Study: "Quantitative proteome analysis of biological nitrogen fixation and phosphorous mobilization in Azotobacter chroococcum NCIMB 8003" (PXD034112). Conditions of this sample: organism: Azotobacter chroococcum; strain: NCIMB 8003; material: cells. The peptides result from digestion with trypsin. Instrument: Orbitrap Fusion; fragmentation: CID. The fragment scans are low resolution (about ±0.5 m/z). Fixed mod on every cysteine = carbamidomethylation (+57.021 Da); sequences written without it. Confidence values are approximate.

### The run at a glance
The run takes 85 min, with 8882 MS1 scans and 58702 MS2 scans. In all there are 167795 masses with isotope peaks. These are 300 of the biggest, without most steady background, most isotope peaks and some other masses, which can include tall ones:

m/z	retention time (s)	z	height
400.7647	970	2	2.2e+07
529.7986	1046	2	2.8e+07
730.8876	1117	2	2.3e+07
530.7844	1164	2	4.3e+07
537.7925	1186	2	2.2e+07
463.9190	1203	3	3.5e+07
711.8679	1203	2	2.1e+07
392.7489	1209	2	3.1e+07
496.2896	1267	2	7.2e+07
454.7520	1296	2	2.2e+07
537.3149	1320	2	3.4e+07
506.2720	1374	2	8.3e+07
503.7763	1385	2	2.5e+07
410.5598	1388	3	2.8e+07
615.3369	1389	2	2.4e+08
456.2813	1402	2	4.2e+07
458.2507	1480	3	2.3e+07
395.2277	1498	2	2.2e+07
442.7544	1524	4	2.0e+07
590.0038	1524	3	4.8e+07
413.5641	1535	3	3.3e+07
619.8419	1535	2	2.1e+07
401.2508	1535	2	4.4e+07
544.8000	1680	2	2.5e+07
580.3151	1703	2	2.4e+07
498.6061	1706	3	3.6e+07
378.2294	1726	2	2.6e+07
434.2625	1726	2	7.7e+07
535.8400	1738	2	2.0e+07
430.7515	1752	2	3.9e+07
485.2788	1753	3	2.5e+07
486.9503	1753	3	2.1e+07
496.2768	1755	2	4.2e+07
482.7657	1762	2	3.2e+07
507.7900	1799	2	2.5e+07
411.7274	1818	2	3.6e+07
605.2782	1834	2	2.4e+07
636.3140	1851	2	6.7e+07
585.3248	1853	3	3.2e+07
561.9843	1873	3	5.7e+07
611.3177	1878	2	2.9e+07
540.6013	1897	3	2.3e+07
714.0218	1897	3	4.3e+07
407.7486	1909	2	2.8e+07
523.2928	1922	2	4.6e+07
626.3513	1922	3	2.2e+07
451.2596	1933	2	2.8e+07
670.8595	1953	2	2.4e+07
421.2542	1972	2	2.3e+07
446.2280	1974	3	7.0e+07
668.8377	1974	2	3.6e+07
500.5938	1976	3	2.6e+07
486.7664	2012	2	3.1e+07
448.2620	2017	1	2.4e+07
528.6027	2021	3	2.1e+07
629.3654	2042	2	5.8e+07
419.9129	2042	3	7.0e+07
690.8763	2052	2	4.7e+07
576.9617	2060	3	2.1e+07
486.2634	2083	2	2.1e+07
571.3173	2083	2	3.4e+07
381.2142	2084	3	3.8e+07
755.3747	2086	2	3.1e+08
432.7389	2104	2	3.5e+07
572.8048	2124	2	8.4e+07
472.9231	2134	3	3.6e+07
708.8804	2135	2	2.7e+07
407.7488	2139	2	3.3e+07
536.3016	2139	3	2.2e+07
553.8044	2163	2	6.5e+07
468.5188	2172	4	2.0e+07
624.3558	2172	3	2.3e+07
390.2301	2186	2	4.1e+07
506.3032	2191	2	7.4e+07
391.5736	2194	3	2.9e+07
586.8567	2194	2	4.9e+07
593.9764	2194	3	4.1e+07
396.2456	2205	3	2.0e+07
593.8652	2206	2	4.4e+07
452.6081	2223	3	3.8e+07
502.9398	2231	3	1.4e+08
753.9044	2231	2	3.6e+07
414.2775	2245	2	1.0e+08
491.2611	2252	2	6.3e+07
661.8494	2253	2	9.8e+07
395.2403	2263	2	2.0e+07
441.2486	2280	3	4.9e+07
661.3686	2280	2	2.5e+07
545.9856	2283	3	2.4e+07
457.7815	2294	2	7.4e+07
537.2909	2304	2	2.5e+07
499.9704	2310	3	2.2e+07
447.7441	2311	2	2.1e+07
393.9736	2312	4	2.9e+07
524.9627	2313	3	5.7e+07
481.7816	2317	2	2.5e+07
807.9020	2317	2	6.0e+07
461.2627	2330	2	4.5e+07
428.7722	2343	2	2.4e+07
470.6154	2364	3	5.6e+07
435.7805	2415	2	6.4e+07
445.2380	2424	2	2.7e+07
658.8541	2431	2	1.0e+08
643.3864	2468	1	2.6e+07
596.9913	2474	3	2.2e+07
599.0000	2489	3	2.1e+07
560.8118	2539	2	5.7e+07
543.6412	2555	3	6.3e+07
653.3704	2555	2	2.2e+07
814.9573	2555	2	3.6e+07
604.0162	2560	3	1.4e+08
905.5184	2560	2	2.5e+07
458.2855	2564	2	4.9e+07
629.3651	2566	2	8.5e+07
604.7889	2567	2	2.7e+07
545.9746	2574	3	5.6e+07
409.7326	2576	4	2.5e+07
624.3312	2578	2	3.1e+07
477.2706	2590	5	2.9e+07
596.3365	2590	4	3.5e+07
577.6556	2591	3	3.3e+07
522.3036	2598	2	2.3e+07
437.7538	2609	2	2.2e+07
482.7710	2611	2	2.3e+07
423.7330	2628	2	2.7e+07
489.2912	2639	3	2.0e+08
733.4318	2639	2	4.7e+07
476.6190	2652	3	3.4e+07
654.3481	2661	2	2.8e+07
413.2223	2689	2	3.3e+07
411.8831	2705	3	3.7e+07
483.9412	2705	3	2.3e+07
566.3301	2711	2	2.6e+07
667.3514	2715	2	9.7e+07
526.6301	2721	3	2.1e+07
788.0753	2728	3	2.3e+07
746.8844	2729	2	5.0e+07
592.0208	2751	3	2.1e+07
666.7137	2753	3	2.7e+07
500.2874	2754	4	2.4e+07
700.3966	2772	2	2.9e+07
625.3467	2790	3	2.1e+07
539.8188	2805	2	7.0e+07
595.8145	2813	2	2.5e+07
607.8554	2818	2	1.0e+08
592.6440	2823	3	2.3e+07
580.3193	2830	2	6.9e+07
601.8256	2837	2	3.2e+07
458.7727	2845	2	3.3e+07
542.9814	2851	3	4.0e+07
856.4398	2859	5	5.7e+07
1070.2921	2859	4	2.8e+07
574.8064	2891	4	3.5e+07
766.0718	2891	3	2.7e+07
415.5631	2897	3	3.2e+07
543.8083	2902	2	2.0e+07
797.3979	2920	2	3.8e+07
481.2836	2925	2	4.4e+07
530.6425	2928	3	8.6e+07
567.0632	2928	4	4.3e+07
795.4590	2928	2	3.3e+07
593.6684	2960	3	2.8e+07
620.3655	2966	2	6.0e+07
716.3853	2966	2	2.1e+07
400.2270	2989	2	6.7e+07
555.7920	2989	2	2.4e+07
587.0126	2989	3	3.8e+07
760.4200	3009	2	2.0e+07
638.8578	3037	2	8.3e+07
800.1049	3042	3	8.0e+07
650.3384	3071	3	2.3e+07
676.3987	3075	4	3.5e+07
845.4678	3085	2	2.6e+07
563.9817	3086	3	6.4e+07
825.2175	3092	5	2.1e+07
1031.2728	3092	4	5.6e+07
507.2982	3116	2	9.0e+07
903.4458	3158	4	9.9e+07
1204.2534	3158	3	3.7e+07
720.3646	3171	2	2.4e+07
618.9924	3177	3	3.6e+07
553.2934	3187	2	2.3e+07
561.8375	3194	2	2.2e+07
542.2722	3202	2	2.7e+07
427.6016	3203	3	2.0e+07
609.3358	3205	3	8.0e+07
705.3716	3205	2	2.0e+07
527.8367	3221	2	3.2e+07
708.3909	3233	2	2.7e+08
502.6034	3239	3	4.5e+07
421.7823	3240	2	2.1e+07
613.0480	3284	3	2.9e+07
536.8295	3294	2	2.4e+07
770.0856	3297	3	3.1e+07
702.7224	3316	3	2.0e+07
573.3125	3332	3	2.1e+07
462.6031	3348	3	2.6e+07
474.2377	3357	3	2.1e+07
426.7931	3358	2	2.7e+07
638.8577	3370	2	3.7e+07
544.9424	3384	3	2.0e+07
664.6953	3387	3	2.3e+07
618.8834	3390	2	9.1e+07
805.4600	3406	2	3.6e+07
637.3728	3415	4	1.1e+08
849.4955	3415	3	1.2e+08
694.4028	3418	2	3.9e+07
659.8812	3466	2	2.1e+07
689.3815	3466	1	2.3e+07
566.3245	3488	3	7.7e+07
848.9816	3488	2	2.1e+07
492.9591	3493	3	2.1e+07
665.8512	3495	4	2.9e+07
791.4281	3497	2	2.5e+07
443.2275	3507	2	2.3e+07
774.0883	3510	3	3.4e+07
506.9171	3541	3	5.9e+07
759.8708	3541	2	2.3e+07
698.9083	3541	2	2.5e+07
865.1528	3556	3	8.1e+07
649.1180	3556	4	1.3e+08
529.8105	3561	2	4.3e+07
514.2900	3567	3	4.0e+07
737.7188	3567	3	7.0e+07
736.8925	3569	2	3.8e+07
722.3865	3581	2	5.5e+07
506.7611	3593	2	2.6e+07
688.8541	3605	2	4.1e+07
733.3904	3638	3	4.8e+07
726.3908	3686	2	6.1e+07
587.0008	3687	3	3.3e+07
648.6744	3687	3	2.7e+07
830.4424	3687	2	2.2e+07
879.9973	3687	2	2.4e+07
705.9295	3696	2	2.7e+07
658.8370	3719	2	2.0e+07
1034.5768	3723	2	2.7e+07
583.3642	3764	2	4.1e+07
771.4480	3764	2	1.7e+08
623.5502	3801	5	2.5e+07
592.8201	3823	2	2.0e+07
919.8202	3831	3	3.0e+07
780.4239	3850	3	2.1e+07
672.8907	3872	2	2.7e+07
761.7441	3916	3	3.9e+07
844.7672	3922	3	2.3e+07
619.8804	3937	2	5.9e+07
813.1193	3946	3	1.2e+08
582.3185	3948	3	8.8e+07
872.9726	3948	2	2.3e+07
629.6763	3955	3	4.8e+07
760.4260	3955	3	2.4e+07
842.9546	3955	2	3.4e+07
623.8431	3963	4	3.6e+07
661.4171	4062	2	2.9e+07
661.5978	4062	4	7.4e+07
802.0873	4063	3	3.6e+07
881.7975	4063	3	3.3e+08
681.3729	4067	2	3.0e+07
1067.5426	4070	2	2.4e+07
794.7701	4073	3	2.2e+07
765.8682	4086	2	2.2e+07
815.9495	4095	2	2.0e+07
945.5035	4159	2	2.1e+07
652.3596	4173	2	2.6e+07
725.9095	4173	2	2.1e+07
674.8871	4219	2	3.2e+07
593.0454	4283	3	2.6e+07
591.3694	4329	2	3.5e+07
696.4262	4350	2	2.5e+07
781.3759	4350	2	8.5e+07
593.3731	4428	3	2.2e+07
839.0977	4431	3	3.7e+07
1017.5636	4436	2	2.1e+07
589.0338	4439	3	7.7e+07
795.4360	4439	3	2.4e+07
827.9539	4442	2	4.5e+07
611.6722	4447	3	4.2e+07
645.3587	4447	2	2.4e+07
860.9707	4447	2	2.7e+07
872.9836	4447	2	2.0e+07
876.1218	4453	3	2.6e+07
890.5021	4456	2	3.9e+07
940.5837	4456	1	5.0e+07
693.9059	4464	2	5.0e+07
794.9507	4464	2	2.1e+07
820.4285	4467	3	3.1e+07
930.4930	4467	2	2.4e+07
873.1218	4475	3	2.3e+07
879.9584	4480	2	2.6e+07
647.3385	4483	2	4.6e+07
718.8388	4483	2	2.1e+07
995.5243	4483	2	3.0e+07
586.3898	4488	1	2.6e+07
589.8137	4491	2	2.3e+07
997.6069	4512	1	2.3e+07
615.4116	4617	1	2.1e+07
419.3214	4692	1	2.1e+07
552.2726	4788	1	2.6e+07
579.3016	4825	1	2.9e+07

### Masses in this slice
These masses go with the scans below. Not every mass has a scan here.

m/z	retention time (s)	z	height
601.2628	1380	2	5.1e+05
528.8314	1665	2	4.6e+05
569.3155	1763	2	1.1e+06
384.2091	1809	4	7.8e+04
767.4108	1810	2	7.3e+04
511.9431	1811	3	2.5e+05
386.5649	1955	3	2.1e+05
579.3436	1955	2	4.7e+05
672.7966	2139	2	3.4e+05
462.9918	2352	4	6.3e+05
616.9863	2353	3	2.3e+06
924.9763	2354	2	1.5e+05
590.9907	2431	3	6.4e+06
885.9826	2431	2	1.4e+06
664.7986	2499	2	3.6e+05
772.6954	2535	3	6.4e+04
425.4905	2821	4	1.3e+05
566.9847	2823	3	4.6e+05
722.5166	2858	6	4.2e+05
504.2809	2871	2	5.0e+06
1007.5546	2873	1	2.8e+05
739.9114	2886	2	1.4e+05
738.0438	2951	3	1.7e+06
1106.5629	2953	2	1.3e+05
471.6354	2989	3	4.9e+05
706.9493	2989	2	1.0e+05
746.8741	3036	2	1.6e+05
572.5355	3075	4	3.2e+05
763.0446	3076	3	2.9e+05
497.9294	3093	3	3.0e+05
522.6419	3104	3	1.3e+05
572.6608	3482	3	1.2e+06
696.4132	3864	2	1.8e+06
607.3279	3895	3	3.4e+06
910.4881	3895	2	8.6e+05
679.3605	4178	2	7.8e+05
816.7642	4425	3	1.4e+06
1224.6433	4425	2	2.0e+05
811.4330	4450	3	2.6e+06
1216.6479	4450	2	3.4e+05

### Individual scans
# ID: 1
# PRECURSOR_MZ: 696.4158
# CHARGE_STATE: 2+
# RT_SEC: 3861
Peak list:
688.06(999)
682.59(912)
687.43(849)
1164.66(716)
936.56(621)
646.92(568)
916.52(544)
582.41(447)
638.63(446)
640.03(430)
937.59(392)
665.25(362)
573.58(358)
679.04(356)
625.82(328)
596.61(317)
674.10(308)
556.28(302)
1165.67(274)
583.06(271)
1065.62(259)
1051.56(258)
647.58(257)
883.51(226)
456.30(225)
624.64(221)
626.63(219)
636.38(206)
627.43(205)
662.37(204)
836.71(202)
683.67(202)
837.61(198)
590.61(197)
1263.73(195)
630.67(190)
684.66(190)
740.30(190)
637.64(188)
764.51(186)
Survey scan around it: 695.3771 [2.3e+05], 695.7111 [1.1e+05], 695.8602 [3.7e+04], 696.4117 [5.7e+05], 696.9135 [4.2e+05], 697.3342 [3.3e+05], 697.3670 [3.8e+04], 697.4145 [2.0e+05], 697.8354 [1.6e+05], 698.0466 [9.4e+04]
Best candidate: unassigned

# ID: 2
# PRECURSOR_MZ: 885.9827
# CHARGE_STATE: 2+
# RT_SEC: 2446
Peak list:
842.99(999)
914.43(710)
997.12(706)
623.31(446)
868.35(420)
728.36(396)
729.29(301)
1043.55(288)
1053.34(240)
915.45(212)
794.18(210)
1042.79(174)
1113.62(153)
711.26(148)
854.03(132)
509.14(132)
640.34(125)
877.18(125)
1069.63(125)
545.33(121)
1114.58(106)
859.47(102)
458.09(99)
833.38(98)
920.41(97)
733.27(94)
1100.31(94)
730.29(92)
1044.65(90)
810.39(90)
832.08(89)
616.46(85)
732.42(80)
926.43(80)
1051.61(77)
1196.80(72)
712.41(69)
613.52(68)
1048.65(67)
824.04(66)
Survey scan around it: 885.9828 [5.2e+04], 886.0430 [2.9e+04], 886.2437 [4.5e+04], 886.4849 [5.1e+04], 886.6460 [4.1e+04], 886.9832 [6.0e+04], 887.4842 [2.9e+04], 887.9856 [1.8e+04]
Best candidate: AIGSESLAKGEPNVSVGR
Posterior probability: 90%
Peak assignments: b5 458.09 | b6 545.33 | b7-H2O 640.34 | b8-H2O or y7-NH3 711.26 | y7 728.36 | y16^2+ 794.18 | prec-H2O^2+ 877.18 | y9 914.43 | y9 isotope 915.45 | b11 1043.55 | b11 isotope 1044.65 | y11 1113.62 | y11 isotope 1114.58

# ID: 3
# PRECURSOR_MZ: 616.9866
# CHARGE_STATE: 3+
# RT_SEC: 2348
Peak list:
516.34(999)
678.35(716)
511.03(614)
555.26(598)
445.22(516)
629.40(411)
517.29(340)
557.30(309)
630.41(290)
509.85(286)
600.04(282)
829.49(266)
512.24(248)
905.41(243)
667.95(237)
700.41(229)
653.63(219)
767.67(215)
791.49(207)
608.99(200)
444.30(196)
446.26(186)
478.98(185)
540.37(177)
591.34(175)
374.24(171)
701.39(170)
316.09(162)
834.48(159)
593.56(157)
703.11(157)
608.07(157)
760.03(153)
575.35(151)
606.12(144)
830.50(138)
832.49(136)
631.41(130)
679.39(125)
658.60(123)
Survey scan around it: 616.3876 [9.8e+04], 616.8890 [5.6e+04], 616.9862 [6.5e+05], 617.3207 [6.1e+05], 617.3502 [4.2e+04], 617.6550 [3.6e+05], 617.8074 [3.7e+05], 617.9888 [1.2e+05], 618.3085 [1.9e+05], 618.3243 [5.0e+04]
Best candidate: ADEAYRKADEALAAAQR
Posterior probability: 99%
Peak assignments: b3 316.09 | y3 374.24 | b8-H2O^2+ 444.30 | y4 445.22 | y4 isotope 446.26 | b9^2+ 511.03 | y5 516.34 | y5 isotope 517.29 | y15^3+ 555.26 | b10^2+ 575.35 | y6 629.40 | a6 678.35 | y7 700.41 | b13^2+ 703.11 | y14^2+ 767.67 | y8 829.49 | y8 isotope 830.50 | b7 834.48 | b8 905.41

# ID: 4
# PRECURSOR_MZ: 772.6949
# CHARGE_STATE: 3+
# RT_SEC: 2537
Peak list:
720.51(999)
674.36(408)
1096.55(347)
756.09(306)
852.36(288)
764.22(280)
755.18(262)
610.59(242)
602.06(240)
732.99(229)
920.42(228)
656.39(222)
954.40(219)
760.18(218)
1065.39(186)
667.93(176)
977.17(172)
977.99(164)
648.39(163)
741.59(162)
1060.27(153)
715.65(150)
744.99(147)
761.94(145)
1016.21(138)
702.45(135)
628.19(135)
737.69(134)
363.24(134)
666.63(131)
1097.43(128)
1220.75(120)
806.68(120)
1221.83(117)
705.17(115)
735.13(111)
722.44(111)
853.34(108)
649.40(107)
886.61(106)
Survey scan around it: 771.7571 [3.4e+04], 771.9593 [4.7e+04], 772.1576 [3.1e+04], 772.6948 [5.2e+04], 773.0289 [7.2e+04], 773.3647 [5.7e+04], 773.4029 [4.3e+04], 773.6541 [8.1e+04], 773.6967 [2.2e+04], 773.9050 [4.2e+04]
Best candidate: unassigned

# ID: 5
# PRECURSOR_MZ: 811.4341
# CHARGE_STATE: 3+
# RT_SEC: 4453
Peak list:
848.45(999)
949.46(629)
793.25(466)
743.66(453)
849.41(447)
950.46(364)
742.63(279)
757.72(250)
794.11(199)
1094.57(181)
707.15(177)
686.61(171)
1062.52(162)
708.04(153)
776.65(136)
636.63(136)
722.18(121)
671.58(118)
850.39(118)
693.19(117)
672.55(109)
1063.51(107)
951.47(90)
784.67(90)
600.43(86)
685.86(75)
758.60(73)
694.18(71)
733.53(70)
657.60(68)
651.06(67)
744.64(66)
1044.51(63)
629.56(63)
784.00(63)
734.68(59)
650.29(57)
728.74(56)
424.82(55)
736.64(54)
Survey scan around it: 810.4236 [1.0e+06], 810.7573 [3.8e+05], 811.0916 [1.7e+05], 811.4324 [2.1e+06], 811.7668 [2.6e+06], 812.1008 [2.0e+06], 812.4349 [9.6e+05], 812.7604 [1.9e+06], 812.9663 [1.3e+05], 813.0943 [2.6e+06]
Best candidate: SVKDAVAAADVVMILTPDEFQGR
Posterior probability: 90%
Peak assignments: y7^2+ 424.82 | b6 600.43 | b13^2+ 629.56 | y5 636.63 | b7 671.58 | b14^2+ 685.86 | b15^2+ or b8 742.63 | b16-H2O^2+ 784.00 | b16^2+ 793.25 | y7 848.45 | y7 isotope 849.41 | y8 949.46 | y8 isotope 950.46 | y9-H2O 1044.51 | y9 1062.52 | y9 isotope 1063.51

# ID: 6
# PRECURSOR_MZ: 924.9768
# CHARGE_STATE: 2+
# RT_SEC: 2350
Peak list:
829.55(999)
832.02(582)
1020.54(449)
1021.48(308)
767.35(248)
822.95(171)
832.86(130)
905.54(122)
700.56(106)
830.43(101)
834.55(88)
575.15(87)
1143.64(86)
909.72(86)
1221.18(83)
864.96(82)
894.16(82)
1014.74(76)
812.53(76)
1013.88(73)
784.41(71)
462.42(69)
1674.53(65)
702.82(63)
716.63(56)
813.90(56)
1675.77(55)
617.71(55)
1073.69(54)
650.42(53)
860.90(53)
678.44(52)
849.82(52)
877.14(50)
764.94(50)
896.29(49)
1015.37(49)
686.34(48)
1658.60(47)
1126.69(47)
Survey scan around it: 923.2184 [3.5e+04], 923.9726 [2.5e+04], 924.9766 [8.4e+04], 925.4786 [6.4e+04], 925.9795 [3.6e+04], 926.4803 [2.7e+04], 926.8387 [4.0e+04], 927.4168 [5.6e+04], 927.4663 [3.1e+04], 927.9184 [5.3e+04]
The same neutral mass as scan 3, in a different charge state and at about the same time. Recurring here: that scan's b7, b8, y7, y8 and y14^2+.
Best candidate: ADEAYRKADEALAAAQR
Posterior probability: 99%
Peak assignments: y12^2+ 650.42 | a6 678.44 | y7 700.56 | y14^2+ 767.35 | y8-NH3 812.53 | y15-H2O^2+ 822.95 | y8 829.55 | y8 isotope 830.43 | y15^2+ 832.02 | b7 834.55 | b8 905.54 | b9 1020.54 | b9 isotope 1021.48 | y11-NH3 1126.69 | y11 1143.64

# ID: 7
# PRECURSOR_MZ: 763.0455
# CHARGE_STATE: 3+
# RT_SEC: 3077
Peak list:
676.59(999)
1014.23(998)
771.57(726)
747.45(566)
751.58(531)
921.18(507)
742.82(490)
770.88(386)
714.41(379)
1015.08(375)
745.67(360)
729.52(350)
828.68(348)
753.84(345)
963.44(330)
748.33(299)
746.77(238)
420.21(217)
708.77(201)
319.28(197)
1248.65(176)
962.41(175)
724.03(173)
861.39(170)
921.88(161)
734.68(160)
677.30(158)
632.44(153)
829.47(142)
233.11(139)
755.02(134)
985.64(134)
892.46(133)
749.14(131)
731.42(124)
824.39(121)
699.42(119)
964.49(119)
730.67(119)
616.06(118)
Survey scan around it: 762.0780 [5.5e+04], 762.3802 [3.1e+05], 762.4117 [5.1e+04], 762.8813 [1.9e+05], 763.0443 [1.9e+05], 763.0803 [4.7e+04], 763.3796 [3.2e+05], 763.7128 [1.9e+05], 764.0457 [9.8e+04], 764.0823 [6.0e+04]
Best candidate: FIGEGKDPWGGYRAGFEGSTR
Posterior probability: 99%
Peak assignments: a2 233.11 | y4 420.21 | b6 632.44 | y19^3+ 676.59 | y20^3+ 714.41 | b7 747.45 | b7 isotope 748.33 | y14^2+ 770.88 | y8 824.39 | y15^2+ 828.68 | b16-H2O^2+ or b16-NH3^2+ 861.39 | y16^2+ 892.46 | y17^2+ 921.18 | b18^2+ 963.44 | y18^2+ 985.64 | y19^2+ 1014.23

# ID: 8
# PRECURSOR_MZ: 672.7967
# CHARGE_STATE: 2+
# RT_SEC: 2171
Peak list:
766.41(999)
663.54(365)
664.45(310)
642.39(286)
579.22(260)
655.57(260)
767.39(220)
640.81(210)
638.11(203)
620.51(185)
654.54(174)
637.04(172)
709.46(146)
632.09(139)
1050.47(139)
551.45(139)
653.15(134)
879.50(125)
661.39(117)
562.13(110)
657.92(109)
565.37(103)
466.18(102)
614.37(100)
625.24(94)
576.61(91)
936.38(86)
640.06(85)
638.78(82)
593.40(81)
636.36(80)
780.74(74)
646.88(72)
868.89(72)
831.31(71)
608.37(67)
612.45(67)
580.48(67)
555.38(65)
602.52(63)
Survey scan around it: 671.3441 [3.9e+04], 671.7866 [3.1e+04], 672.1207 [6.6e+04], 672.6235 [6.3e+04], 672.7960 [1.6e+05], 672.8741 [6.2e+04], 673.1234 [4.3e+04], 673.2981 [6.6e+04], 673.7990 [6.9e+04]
Best candidate: M(ox)M(ox)NGIGGSGDFAR
Posterior probability: 99%
Peak assignments: b4 466.18 | b5-NH3 562.13 | y5 565.37 | b5 579.22 | a6 608.37 | b6 636.36 | prec-H2O^2+ 663.54 | y7 709.46 | y8 766.41 | y8 isotope 767.39 | y9 879.50 | y10 936.38 | y11 1050.47

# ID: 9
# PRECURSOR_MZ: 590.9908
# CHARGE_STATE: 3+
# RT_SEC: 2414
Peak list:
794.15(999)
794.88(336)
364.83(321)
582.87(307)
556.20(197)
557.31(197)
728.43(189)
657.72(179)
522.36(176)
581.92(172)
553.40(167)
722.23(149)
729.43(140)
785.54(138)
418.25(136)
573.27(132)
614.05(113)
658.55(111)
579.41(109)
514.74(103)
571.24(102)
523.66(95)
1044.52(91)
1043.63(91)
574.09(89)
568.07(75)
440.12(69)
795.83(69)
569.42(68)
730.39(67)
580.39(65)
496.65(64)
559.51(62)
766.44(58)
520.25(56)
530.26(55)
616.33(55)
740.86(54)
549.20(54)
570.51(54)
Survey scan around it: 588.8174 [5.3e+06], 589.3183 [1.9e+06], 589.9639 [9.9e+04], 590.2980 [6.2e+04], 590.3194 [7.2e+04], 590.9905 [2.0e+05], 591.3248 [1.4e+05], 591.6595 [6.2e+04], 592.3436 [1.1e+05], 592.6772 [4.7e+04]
The same neutral mass as scan 2, in a different charge state. Shared peaks include scan 2's b11, y7 and y16^2+.
Best candidate: AIGSESLAKGEPNVSVGR
Posterior probability: 99%
Peak assignments: y7^2+ 364.83 | y4 418.25 | b12^2+ 571.24 | y12^2+ 614.05 | y13^2+ 657.72 | y14^2+ 722.23 | y7 728.43 | y16^2+ 794.15 | b11 1043.63

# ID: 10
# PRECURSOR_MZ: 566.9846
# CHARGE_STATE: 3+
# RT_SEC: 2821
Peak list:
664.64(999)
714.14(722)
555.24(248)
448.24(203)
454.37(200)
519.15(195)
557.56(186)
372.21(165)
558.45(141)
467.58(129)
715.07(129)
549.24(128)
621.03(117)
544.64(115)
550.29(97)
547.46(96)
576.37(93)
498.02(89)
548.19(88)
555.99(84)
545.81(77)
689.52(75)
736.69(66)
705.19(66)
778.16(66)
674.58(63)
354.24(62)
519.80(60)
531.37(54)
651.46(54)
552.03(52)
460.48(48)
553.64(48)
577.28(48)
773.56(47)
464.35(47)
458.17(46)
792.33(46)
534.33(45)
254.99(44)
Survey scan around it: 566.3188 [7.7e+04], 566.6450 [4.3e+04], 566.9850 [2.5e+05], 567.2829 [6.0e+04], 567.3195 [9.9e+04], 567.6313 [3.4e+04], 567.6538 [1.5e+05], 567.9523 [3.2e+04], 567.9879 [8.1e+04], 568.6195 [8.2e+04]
Best candidate: GSKVSFGEFALKSVSR
Posterior probability: 99%
Peak assignments: b4-H2O 354.24 | b4 372.21 | y4 448.24 | y8^2+ 454.37 | y9^2+ or y14^3+ 519.15 | y10^2+ 547.46 | y15^3+ 548.19 | y5 576.37 | y5 isotope 577.28 | y11^2+ 621.03 | y12^2+ 664.64 | y6 689.52 | y13^2+ 714.14 | y14^2+ 778.16 | b8 792.33

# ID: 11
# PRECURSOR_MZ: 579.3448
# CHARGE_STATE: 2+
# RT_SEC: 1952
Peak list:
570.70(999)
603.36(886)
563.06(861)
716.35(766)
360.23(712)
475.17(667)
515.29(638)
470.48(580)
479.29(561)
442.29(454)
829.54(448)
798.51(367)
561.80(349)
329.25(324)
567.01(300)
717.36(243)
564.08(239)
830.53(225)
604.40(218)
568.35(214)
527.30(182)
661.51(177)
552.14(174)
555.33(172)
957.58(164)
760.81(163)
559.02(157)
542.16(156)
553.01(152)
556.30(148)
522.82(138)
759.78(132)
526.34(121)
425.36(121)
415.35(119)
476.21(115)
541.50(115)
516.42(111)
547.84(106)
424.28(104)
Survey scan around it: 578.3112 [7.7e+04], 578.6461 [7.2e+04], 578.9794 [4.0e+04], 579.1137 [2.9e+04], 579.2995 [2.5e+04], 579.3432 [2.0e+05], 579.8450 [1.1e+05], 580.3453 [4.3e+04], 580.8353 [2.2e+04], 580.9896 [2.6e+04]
Best candidate: SLQLIKDGGAR
Posterior probability: 99%
Peak assignments: b3 329.25 | y4 360.23 | y8^2+ 415.35 | b4-H2O 424.28 | b4-NH3 425.36 | b4 442.29 | y5 475.17 | y5 isotope 476.21 | y9^2+ 479.29 | b5 555.33 | prec-H2O^2+ 570.70 | y6 603.36 | y6 isotope 604.40 | y7 716.35 | y7 isotope 717.36 | b7 798.51 | y8 829.54 | y8 isotope 830.53 | y9 957.58

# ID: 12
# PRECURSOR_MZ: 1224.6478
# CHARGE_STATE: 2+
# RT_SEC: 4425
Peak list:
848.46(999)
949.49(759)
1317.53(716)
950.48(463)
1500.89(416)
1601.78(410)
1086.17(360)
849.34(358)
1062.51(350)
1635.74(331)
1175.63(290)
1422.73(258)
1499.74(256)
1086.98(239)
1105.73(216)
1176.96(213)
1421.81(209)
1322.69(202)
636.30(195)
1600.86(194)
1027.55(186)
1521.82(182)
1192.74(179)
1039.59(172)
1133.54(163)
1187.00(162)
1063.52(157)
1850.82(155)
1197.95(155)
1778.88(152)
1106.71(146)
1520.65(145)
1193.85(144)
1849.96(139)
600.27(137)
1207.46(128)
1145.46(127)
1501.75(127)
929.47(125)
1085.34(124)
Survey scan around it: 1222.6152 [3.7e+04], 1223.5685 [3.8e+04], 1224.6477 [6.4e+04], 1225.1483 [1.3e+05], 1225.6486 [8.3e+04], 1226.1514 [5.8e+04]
Compared with scan 5, this peptide measures about 16.00 Da heavier. Shared peaks include scan 5's b6, y5, y7, y8 and y9.
Best candidate: SVKDAVAAADVVM(ox)ILTPDEFQGR
Posterior probability: 99%
Peak assignments: b6 600.27 | y5 636.30 | y7 848.46 | y7 isotope 849.34 | y8 949.49 | y8 isotope 950.48 | b11 1027.55 | y9 1062.51 | y9 isotope 1063.52 | y10 1175.63 | y11 1322.69 | y12 1421.81 | b15 1499.74 | y13 1520.65 | b16 1600.86 | y14 1635.74

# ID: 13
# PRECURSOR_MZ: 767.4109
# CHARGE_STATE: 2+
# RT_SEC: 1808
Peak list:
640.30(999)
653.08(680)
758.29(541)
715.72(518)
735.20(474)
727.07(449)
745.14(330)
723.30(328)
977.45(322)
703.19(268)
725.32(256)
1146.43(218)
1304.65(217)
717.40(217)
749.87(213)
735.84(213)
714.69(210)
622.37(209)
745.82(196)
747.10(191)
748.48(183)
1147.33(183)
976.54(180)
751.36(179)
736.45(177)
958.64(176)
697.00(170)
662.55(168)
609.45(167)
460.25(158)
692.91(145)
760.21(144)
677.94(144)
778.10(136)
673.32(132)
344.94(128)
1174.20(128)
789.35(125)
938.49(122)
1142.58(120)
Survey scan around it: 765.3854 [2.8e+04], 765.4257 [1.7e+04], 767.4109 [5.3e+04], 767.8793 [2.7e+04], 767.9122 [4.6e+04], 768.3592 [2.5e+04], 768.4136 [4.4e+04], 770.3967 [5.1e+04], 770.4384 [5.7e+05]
Best candidate: TKDDQEKMGIALGK
Posterior probability: 99%
Peak assignments: b4 460.25 | b11^2+ 609.45 | y12^2+ 653.08 | b6 717.40 | prec-H2O^2+ 758.29 | b8 976.54 | b10 1146.43 | b10 isotope 1147.33 | y12 1304.65

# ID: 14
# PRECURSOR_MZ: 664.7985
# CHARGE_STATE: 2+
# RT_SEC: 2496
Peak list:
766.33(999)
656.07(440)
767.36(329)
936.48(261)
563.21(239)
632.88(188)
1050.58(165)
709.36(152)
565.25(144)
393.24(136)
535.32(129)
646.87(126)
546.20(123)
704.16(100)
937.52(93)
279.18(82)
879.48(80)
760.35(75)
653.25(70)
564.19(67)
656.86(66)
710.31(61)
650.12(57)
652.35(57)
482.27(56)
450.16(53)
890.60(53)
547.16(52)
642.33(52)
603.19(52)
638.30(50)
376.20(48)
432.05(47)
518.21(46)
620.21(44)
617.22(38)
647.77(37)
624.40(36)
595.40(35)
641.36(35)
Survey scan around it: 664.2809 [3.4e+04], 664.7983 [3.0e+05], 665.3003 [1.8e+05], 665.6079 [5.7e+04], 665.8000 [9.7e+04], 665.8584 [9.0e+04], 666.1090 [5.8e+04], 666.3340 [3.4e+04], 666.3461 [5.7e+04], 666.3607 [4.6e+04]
Against scan 8, the neutral mass is about 16.00 Da lighter. Shared peaks include scan 8's y5, y7, y8, y9, y10 and y11. Moved by the same mass: that scan's b4 to 450.16, b5 to 563.21, b6 to 620.21.
Best candidate: M(ox)MNGIGGSGDFAR
Posterior probability: 55%
Competing matches: MM(ox)NGIGGSGDFAR (40%)
Localization is not certain.
Peak assignments (first sequence): b2 279.18 | y3 or b3 393.24 | b4 450.16 | a5 535.32 | b5-NH3 546.20 | b5-NH3 isotope 547.16 | b5 563.21 | b5 isotope 564.19 | y5 565.25 | b6-NH3 603.19 | b6 620.21 | y6 652.35 | prec-H2O^2+ 656.07 | y7 709.36 | y7 isotope 710.31 | y8 766.33 | y8 isotope 767.36 | y9 879.48 | y10 936.48 | y10 isotope 937.52 | y11 1050.58

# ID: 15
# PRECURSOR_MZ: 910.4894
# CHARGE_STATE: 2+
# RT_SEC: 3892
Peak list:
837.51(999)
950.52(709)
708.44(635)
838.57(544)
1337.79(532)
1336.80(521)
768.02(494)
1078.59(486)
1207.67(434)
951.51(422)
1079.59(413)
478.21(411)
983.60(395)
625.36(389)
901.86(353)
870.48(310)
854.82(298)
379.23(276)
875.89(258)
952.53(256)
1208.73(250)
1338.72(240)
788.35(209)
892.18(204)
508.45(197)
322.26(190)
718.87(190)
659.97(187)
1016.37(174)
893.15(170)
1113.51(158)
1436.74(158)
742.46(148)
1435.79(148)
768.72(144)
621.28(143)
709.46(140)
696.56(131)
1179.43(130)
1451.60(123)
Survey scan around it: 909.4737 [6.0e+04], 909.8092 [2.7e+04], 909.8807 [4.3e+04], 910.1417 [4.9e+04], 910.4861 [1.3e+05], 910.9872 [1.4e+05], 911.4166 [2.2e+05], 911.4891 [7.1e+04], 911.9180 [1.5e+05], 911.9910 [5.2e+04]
Best candidate: LGDVVEEKIESIEFGR
Posterior probability: 99%
Peak assignments: y3 379.23 | y4 508.45 | y5 621.28 | y11-H2O^2+ 659.97 | y6 708.44 | y6 isotope 709.46 | y12^2+ 718.87 | b7 742.46 | y13^2+ 768.02 | y7 837.51 | y7 isotope 838.57 | b8 870.48 | prec-H2O^2+ 901.86 | y8 950.52 | y8 isotope 951.51 | b9 983.60 | y9 1078.59 | y9 isotope 1079.59 | y10 1207.67 | y10 isotope 1208.73 | y11 1336.80 | y11 isotope 1337.79 | y12 1435.79 | y12 isotope 1436.74

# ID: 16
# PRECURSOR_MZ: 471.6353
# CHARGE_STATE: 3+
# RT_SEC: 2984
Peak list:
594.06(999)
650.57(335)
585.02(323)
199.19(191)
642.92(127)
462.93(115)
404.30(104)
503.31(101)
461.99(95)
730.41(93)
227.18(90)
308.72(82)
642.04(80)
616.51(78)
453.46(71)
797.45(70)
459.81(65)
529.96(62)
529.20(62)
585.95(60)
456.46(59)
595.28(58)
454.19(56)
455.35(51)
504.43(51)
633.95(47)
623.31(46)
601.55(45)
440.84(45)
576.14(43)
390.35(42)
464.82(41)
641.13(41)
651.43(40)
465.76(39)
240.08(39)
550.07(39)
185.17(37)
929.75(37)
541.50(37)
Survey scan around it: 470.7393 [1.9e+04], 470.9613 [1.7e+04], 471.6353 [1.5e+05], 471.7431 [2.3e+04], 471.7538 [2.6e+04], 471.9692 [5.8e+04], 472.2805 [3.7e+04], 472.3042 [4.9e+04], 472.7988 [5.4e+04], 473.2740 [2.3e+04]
Best candidate: LIEKIAELVKEK
Posterior probability: 99%
Peak assignments: a2 199.19 | b2 227.18 | y5^2+ 308.72 | y3 404.30 | y4 503.31 | y10-H2O^2+ 585.02 | y10^2+ 594.06 | y5 616.51 | b11^2+ 633.95 | y11^2+ 650.57 | b7 797.45

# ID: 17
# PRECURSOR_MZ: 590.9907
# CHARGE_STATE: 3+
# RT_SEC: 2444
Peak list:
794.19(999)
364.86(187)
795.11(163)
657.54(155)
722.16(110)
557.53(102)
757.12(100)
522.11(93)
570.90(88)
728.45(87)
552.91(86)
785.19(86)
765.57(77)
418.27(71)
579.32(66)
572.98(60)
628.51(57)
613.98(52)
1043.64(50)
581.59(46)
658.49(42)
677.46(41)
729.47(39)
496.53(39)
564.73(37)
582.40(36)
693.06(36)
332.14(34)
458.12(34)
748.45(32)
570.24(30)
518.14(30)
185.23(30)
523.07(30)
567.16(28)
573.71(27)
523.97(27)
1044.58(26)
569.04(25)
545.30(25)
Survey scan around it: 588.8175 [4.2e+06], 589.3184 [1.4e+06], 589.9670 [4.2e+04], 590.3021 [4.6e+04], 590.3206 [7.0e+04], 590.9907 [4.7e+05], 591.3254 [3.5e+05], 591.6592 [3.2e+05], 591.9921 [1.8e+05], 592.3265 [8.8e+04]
The same precursor as scan 9. Shared peaks include scan 9's b12^2+, y4, y7, y7^2+, y12^2+, y13^2+, y14^2+ and y16^2+.
Best candidate: AIGSESLAKGEPNVSVGR
Posterior probability: 99%
Peak assignments: b2 185.23 | y7^2+ 364.86 | y4 418.27 | y10^2+ 522.11 | b6 545.30 | y11^2+ 557.53 | b12^2+ 570.90 | y12^2+ 613.98 | y13^2+ 657.54 | b14^2+ 677.46 | y14^2+ 722.16 | y7 728.45 | b8 729.47 | y15^2+ 765.57 | y16-H2O^2+ 785.19 | y16^2+ 794.19 | b11 1043.64 | b11 isotope 1044.58

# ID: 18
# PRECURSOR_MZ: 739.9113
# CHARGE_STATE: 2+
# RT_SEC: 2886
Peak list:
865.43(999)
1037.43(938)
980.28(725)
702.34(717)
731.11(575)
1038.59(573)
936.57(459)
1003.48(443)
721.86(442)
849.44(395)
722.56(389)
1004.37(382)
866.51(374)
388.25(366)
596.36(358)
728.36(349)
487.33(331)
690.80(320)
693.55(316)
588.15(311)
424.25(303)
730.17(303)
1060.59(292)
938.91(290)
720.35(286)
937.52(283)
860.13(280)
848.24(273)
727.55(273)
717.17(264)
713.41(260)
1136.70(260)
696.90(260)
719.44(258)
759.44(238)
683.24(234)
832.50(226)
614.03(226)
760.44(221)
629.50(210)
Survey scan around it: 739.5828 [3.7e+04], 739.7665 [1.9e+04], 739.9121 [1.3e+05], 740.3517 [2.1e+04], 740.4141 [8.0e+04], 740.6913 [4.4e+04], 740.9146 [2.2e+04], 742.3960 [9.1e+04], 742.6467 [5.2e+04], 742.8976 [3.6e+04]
Best candidate: ALGTVTAYNTVNVR
Posterior probability: 99%
Peak assignments: y3 388.25 | b5-H2O 424.25 | y4 487.33 | y5 588.15 | b7-H2O 596.36 | y6 702.34 | prec-H2O^2+ 731.11 | b8-H2O 759.44 | y7 865.43 | y7 isotope 866.51 | y8 936.57 | y8 isotope 937.52 | y9 1037.43 | y9 isotope 1038.59 | y10 1136.70

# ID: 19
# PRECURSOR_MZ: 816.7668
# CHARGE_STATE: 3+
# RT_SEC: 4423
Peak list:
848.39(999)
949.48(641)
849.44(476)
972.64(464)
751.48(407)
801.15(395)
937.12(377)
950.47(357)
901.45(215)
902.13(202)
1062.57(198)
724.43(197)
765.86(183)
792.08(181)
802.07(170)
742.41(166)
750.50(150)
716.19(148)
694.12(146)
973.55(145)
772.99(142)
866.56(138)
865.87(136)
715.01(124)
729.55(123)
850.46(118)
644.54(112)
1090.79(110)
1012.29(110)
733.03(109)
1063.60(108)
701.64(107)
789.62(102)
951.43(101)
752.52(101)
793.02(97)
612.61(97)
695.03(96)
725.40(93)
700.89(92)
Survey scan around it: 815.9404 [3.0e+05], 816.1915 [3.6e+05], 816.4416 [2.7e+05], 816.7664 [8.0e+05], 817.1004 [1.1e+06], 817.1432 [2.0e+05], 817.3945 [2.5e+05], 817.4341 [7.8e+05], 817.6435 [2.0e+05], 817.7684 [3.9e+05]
Same neutral mass as scan 12, at another charge and at about the same time. Recurring here: that scan's y7, y8 and y9.
Best candidate: SVKDAVAAADVVM(ox)ILTPDEFQGR
Posterior probability: 60%
Peak assignments: b14^2+ 694.12 | b8-H2O 724.43 | b8 742.41 | b15^2+ 750.50 | y6 751.48 | y6 isotope 752.52 | b16-H2O^2+ 792.08 | b16^2+ 801.15 | y7 848.39 | y7 isotope 849.44 | y8 949.48 | y8 isotope 950.47 | y9 1062.57 | y9 isotope 1063.60

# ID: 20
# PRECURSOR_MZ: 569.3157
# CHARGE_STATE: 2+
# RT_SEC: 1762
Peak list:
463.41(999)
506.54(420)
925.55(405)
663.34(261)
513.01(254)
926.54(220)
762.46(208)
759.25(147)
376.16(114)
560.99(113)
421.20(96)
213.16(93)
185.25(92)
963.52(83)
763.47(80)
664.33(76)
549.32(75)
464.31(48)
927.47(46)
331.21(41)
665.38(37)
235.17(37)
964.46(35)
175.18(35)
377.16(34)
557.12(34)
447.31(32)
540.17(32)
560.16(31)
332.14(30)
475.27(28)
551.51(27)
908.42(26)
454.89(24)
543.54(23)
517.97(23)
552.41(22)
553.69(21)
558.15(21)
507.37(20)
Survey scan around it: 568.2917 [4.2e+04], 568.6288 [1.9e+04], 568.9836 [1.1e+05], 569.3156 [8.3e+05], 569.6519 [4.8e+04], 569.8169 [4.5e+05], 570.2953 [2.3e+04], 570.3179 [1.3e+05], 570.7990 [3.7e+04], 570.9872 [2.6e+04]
Best candidate: IVYVNKMDR
Posterior probability: 50%
Competing matches: LVYVNKMDR (50%)
Leucine and isoleucine cannot be told apart here.
Peak assignments (first sequence): y1 175.18 | a2 185.25 | b2 213.16 | b3 376.16 | b3 isotope 377.16 | y3 421.20 | a4 447.31 | y7^2+ 463.41 | b4 475.27 | y8^2+ 513.01 | y4 549.32 | y5 663.34 | y5 isotope 664.33 | y6 762.46 | y6 isotope 763.47 | y7-NH3 908.42 | y7 925.55 | y7 isotope 926.54 | b8 963.52 | b8 isotope 964.46

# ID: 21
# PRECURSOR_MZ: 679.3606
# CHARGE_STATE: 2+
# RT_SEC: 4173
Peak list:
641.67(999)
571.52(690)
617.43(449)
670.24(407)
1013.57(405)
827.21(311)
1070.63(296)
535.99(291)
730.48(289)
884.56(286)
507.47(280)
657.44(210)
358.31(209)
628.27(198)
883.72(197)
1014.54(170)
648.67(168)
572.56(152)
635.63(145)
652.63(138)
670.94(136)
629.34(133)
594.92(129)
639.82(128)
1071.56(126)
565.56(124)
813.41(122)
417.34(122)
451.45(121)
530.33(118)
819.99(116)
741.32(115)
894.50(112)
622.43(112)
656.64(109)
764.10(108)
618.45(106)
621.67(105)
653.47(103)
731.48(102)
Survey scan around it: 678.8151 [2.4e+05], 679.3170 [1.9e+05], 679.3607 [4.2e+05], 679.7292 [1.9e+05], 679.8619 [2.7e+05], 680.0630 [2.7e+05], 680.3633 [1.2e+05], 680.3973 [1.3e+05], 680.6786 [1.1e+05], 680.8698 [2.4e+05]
Best candidate: DTAGPDALSLLER
Posterior probability: 99%
Peak assignments: y3 417.34 | y9^2+ 507.47 | y4 530.33 | y10^2+ 535.99 | y11^2+ 571.52 | y5 617.43 | y5 isotope 618.45 | b7 628.27 | prec-H2O^2+ 670.24 | y6 730.48 | y6 isotope 731.48 | b8 741.32 | y9 1013.57 | y9 isotope 1014.54 | y10 1070.63 | y10 isotope 1071.56

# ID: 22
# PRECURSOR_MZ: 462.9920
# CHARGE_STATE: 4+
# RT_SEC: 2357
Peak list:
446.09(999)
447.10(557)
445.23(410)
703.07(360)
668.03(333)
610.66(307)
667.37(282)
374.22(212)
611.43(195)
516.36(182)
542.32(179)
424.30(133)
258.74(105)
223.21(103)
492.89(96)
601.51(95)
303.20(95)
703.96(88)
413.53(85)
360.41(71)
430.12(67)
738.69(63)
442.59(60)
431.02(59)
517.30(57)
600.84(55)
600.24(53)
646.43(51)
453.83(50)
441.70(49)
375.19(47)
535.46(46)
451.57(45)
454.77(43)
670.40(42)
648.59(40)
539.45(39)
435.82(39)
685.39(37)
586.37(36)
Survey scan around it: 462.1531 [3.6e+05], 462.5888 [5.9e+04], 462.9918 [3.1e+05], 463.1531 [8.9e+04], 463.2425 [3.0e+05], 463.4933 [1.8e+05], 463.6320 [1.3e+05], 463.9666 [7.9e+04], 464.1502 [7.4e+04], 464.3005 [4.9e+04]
Same neutral mass as scan 3, in a different charge state and at about the same time. Shared peaks include scan 3's b13^2+, y3, y4 and y5.
Best candidate: ADEAYRKADEALAAAQR
Posterior probability: 90%
Peak assignments: y4^2+ 223.21 | y5^2+ 258.74 | y2 303.20 | y3 374.22 | y3 isotope 375.19 | y4 445.23 | b14^3+ 492.89 | y5 516.36 | y5 isotope 517.30 | b11^2+ 610.66 | b12^2+ 667.37 | b13^2+ 703.07

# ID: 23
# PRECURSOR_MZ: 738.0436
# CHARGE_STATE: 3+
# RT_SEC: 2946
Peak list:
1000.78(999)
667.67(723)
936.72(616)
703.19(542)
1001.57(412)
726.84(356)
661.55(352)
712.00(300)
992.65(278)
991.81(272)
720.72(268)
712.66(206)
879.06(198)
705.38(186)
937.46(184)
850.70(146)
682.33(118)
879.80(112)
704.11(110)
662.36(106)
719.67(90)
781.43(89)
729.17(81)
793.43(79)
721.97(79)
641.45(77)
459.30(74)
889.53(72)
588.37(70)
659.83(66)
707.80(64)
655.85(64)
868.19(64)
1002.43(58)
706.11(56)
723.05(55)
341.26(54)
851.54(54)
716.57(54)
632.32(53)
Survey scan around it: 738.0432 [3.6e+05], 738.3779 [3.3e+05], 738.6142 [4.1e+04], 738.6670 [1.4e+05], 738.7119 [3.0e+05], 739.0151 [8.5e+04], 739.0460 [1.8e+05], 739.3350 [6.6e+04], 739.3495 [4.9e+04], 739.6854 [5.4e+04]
Best candidate: VIQDGNTFEGEKIVYDTQR
Posterior probability: 90%
Peak assignments: b3 341.26 | b12^2+ 659.83 | y17^3+ 667.67 | y5 682.33 | y18^3+ 705.38 | b13^2+ 716.57 | y6 781.43 | y13^2+ 793.43 | y14^2+ 850.70 | y15^2+ 879.06 | y16^2+ 936.72 | y17^2+ 1000.78

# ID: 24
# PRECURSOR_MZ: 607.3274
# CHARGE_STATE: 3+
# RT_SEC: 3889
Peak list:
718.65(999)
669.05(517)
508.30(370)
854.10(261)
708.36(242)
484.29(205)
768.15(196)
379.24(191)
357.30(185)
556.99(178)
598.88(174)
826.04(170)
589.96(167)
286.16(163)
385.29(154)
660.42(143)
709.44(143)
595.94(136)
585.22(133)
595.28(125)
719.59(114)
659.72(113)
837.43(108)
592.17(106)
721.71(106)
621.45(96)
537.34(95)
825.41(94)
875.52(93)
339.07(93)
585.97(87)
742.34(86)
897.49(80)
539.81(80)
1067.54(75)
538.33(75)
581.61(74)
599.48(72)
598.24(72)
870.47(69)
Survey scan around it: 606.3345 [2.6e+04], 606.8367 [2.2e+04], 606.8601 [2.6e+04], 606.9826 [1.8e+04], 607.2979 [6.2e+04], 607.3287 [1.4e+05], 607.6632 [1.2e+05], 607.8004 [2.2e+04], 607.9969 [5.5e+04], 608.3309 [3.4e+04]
The same neutral mass as scan 15, in a different charge state and at about the same time. Recurring here: that scan's b8, y3, y4, y5, y6, y7, y12^2+ and y13^2+.
Best candidate: LGDVVEEKIESIEFGR
Posterior probability: 99%
Peak assignments: b3 286.16 | y3 379.24 | b4 385.29 | b5 484.29 | y4 508.30 | y9^2+ 539.81 | b10^2+ 556.99 | b6-H2O or y10-H2O^2+ 595.28 | y5 621.45 | y11^2+ 669.05 | y6 708.36 | y6 isotope 709.44 | y12^2+ 718.65 | b13^2+ 721.71 | b7 742.34 | y13^2+ 768.15 | y14^2+ 825.41 | y7 837.43 | y15^2+ 854.10 | b8 870.47

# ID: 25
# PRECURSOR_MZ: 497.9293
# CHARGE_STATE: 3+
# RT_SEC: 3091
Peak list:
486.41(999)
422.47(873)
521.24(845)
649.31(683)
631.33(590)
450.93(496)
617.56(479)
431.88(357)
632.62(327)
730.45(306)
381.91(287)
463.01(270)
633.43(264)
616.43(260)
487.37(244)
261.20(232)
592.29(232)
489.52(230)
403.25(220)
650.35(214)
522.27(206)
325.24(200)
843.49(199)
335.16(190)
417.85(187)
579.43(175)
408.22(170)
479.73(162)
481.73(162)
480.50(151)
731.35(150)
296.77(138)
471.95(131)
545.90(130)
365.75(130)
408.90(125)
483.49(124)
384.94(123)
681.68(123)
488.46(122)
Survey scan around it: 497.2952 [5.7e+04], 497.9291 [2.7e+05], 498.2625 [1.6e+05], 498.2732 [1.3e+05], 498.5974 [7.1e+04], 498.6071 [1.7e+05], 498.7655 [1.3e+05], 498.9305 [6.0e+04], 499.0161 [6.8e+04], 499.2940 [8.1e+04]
Best candidate: FIRPSELGAWCR
Posterior probability: 99%
Peak assignments: b2 261.20 | y4^2+ 296.77 | y5^2+ 325.24 | y2 335.16 | b6^2+ 365.75 | y6^2+ 381.91 | b7^2+ 422.47 | b8^2+ 450.93 | b9^2+ 486.41 | y3 521.24 | y3 isotope 522.27 | b10^2+ 579.43 | y4 592.29 | y10^2+ 616.43 | y5-H2O 631.33 | y5 649.31 | y5 isotope 650.35 | b6 730.45 | b6 isotope 731.35 | b7 843.49

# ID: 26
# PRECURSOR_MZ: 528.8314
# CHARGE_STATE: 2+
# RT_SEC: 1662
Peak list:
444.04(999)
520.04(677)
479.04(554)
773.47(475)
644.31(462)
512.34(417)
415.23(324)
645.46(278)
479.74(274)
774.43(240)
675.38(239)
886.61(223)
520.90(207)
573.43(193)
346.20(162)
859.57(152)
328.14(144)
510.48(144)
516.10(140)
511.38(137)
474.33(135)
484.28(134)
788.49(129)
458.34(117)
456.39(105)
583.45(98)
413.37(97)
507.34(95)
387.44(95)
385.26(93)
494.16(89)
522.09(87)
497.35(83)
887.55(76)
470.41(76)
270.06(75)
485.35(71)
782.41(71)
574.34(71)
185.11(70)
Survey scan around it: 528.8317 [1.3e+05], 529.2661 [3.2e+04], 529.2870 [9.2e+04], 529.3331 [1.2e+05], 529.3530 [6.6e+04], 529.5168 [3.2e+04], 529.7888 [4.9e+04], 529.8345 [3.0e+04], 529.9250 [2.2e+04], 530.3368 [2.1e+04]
Best candidate: VAIEAVKAAGK
Posterior probability: 99%
Peak assignments: y4-H2O 328.14 | y4 346.20 | a4 385.26 | y8^2+ 387.44 | b4 413.37 | y9^2+ 444.04 | y10-H2O^2+ 470.41 | y5 474.33 | b5 484.28 | prec-H2O^2+ 520.04 | y6 573.43 | y6 isotope 574.34 | b6 583.45 | y7 644.31 | y8 773.47 | y8 isotope 774.43 | b8 782.41 | y9 886.61 | y9 isotope 887.55

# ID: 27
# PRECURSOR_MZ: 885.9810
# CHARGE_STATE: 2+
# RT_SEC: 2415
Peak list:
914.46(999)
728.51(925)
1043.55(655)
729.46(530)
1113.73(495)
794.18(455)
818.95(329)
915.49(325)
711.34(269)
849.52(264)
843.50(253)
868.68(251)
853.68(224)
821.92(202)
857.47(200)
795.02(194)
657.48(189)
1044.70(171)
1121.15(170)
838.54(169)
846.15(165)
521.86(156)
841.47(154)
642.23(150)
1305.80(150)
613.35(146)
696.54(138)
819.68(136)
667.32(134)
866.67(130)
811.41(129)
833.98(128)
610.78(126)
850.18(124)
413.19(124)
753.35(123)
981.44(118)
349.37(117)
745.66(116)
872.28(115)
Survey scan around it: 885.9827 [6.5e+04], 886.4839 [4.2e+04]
Same neutral mass as scan 17, in a different charge state and at about the same time. Recurring here: that scan's b11, y7, y10^2+, y13^2+ and y16^2+.
Best candidate: AIGSESLAKGEPNVSVGR
Posterior probability: 99%
Peak assignments: y10^2+ 521.86 | y6-H2O 613.35 | y13^2+ 657.48 | b8-H2O 711.34 | y7 728.51 | y16^2+ 794.18 | y17-H2O^2+ 841.47 | y8 or b9 857.47 | y9 914.46 | y9 isotope 915.49 | b11 1043.55 | b11 isotope 1044.70 | y11 1113.73

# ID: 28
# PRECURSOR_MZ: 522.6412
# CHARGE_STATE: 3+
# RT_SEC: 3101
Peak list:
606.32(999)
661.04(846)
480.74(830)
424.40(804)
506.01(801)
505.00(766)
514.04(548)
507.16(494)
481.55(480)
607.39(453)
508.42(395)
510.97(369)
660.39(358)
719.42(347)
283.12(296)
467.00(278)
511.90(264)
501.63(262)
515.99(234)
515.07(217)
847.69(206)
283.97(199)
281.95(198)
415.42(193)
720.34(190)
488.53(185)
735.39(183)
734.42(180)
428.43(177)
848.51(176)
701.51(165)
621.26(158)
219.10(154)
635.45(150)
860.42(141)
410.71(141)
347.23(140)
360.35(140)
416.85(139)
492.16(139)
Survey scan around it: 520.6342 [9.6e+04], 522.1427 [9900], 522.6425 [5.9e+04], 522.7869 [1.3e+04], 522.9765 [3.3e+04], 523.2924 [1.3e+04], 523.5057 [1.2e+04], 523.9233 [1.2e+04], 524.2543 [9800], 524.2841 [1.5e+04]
Best candidate: LTHTPALLLSGDISK
Posterior probability: 80%
Peak assignments: y3 347.23 | y7^2+ 360.35 | b8-H2O^2+ 415.42 | y8^2+ 416.85 | b8^2+ 424.40 | b9^2+ 480.74 | y6 606.32 | y6 isotope 607.39 | b6 621.26 | y7 719.42 | y7 isotope 720.34 | b7 734.42 | b8 847.69

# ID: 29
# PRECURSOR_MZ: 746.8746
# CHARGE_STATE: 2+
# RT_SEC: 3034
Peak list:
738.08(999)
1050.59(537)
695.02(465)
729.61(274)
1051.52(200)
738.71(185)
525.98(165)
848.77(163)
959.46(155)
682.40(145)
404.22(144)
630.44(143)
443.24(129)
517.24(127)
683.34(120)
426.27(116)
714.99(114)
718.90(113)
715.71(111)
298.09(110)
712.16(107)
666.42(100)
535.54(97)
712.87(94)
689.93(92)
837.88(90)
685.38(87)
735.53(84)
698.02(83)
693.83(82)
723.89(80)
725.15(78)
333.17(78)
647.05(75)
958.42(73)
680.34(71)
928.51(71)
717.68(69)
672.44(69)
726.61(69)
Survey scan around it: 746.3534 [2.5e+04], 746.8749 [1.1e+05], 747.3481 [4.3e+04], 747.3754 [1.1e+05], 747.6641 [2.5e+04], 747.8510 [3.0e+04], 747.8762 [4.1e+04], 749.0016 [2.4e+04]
Best candidate: QADQPCYLLAGTR
Posterior probability: 99%
Peak assignments: b3-NH3 298.09 | y3 333.17 | y4 404.22 | b4-NH3 426.27 | b4 443.24 | y5 517.24 | y9^2+ 525.98 | y6 630.44 | a6 672.44 | prec-H2O^2+ 738.08 | b8-H2O 958.42 | b8-NH3 959.46 | y9 1050.59 | y9 isotope 1051.52

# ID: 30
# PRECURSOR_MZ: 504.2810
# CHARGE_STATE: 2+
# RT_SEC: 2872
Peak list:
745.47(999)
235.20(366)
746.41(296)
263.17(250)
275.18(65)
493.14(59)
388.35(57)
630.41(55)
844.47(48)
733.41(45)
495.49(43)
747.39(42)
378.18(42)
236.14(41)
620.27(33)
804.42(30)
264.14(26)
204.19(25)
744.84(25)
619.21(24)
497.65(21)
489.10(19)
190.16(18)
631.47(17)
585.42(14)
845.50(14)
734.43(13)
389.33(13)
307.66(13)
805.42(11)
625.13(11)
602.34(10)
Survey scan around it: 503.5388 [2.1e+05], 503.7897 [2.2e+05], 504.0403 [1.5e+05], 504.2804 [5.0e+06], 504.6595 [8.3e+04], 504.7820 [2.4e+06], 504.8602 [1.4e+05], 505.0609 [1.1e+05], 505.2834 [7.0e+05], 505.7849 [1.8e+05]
Best candidate: YVDELLAGK
Posterior probability: 99%
Peak assignments: y2 204.19 | a2 235.20 | b2 263.17 | y3 275.18 | b3 378.18 | y4 388.35 | y4 isotope 389.33 | prec-H2O^2+ 495.49 | b5-H2O 602.34 | b5 620.27 | y6 630.41 | y6 isotope 631.47 | b6 733.41 | b6 isotope 734.43 | y7 745.47 | y7 isotope 746.41 | b7 804.42 | b7 isotope 805.42 | y8 844.47 | y8 isotope 845.50

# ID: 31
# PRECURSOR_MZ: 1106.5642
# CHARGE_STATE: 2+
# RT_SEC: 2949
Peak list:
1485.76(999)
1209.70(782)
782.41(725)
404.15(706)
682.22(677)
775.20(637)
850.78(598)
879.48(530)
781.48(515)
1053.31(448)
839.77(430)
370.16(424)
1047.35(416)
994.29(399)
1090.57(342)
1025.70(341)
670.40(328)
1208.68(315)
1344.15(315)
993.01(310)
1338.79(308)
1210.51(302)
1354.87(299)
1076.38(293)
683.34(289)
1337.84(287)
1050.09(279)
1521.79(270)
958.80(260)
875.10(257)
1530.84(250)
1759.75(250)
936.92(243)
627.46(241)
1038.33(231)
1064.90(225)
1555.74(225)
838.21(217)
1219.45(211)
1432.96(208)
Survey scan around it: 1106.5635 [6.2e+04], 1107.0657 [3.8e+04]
The same neutral mass as scan 23, in a different charge state and at about the same time. Recurring here: scan 23's y5, y6, y14^2+ and y16^2+.
Best candidate: VIQDGNTFEGEKIVYDTQR
Posterior probability: 90%
Peak assignments: y3 404.15 | b6 627.46 | y5 682.22 | y5 isotope 683.34 | y6 781.48 | y14^2+ 850.78 | y16^2+ 936.92 | y10 1208.68 | y11 1337.84 | b14 1530.84

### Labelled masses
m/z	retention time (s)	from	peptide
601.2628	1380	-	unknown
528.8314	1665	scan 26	VAIEAVKAAGK
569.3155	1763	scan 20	IVYVNKMDR (I or L uncertain)
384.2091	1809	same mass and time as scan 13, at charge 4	TKDDQEKMGIALGK
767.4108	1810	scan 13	TKDDQEKMGIALGK
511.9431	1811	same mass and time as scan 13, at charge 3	TKDDQEKMGIALGK
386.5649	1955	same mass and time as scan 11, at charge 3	SLQLIKDGGAR
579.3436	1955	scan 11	SLQLIKDGGAR
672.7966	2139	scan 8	M(ox)M(ox)NGIGGSGDFAR
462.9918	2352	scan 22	ADEAYRKADEALAAAQR
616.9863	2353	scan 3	ADEAYRKADEALAAAQR
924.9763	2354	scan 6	ADEAYRKADEALAAAQR
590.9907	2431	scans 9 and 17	AIGSESLAKGEPNVSVGR
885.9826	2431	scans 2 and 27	AIGSESLAKGEPNVSVGR
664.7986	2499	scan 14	M(ox)MNGIGGSGDFAR (site uncertain)
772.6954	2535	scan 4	unknown
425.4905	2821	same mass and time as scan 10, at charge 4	GSKVSFGEFALKSVSR
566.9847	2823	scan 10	GSKVSFGEFALKSVSR
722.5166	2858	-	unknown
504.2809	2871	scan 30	YVDELLAGK
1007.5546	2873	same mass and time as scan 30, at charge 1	YVDELLAGK
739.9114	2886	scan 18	ALGTVTAYNTVNVR
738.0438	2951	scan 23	VIQDGNTFEGEKIVYDTQR
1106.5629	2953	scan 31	VIQDGNTFEGEKIVYDTQR
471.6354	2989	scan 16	LIEKIAELVKEK
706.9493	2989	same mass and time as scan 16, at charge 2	LIEKIAELVKEK
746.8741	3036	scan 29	QADQPCYLLAGTR
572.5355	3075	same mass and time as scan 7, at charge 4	FIGEGKDPWGGYRAGFEGSTR
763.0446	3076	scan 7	FIGEGKDPWGGYRAGFEGSTR
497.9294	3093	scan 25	FIRPSELGAWCR
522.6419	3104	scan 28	LTHTPALLLSGDISK (uncertain)
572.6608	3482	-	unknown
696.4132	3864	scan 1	unknown
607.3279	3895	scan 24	LGDVVEEKIESIEFGR
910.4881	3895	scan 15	LGDVVEEKIESIEFGR
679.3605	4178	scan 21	DTAGPDALSLLER
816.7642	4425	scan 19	SVKDAVAAADVVM(ox)ILTPDEFQGR (uncertain)
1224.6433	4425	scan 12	SVKDAVAAADVVM(ox)ILTPDEFQGR
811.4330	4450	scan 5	SVKDAVAAADVVMILTPDEFQGR
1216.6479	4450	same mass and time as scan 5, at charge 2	SVKDAVAAADVVMILTPDEFQGR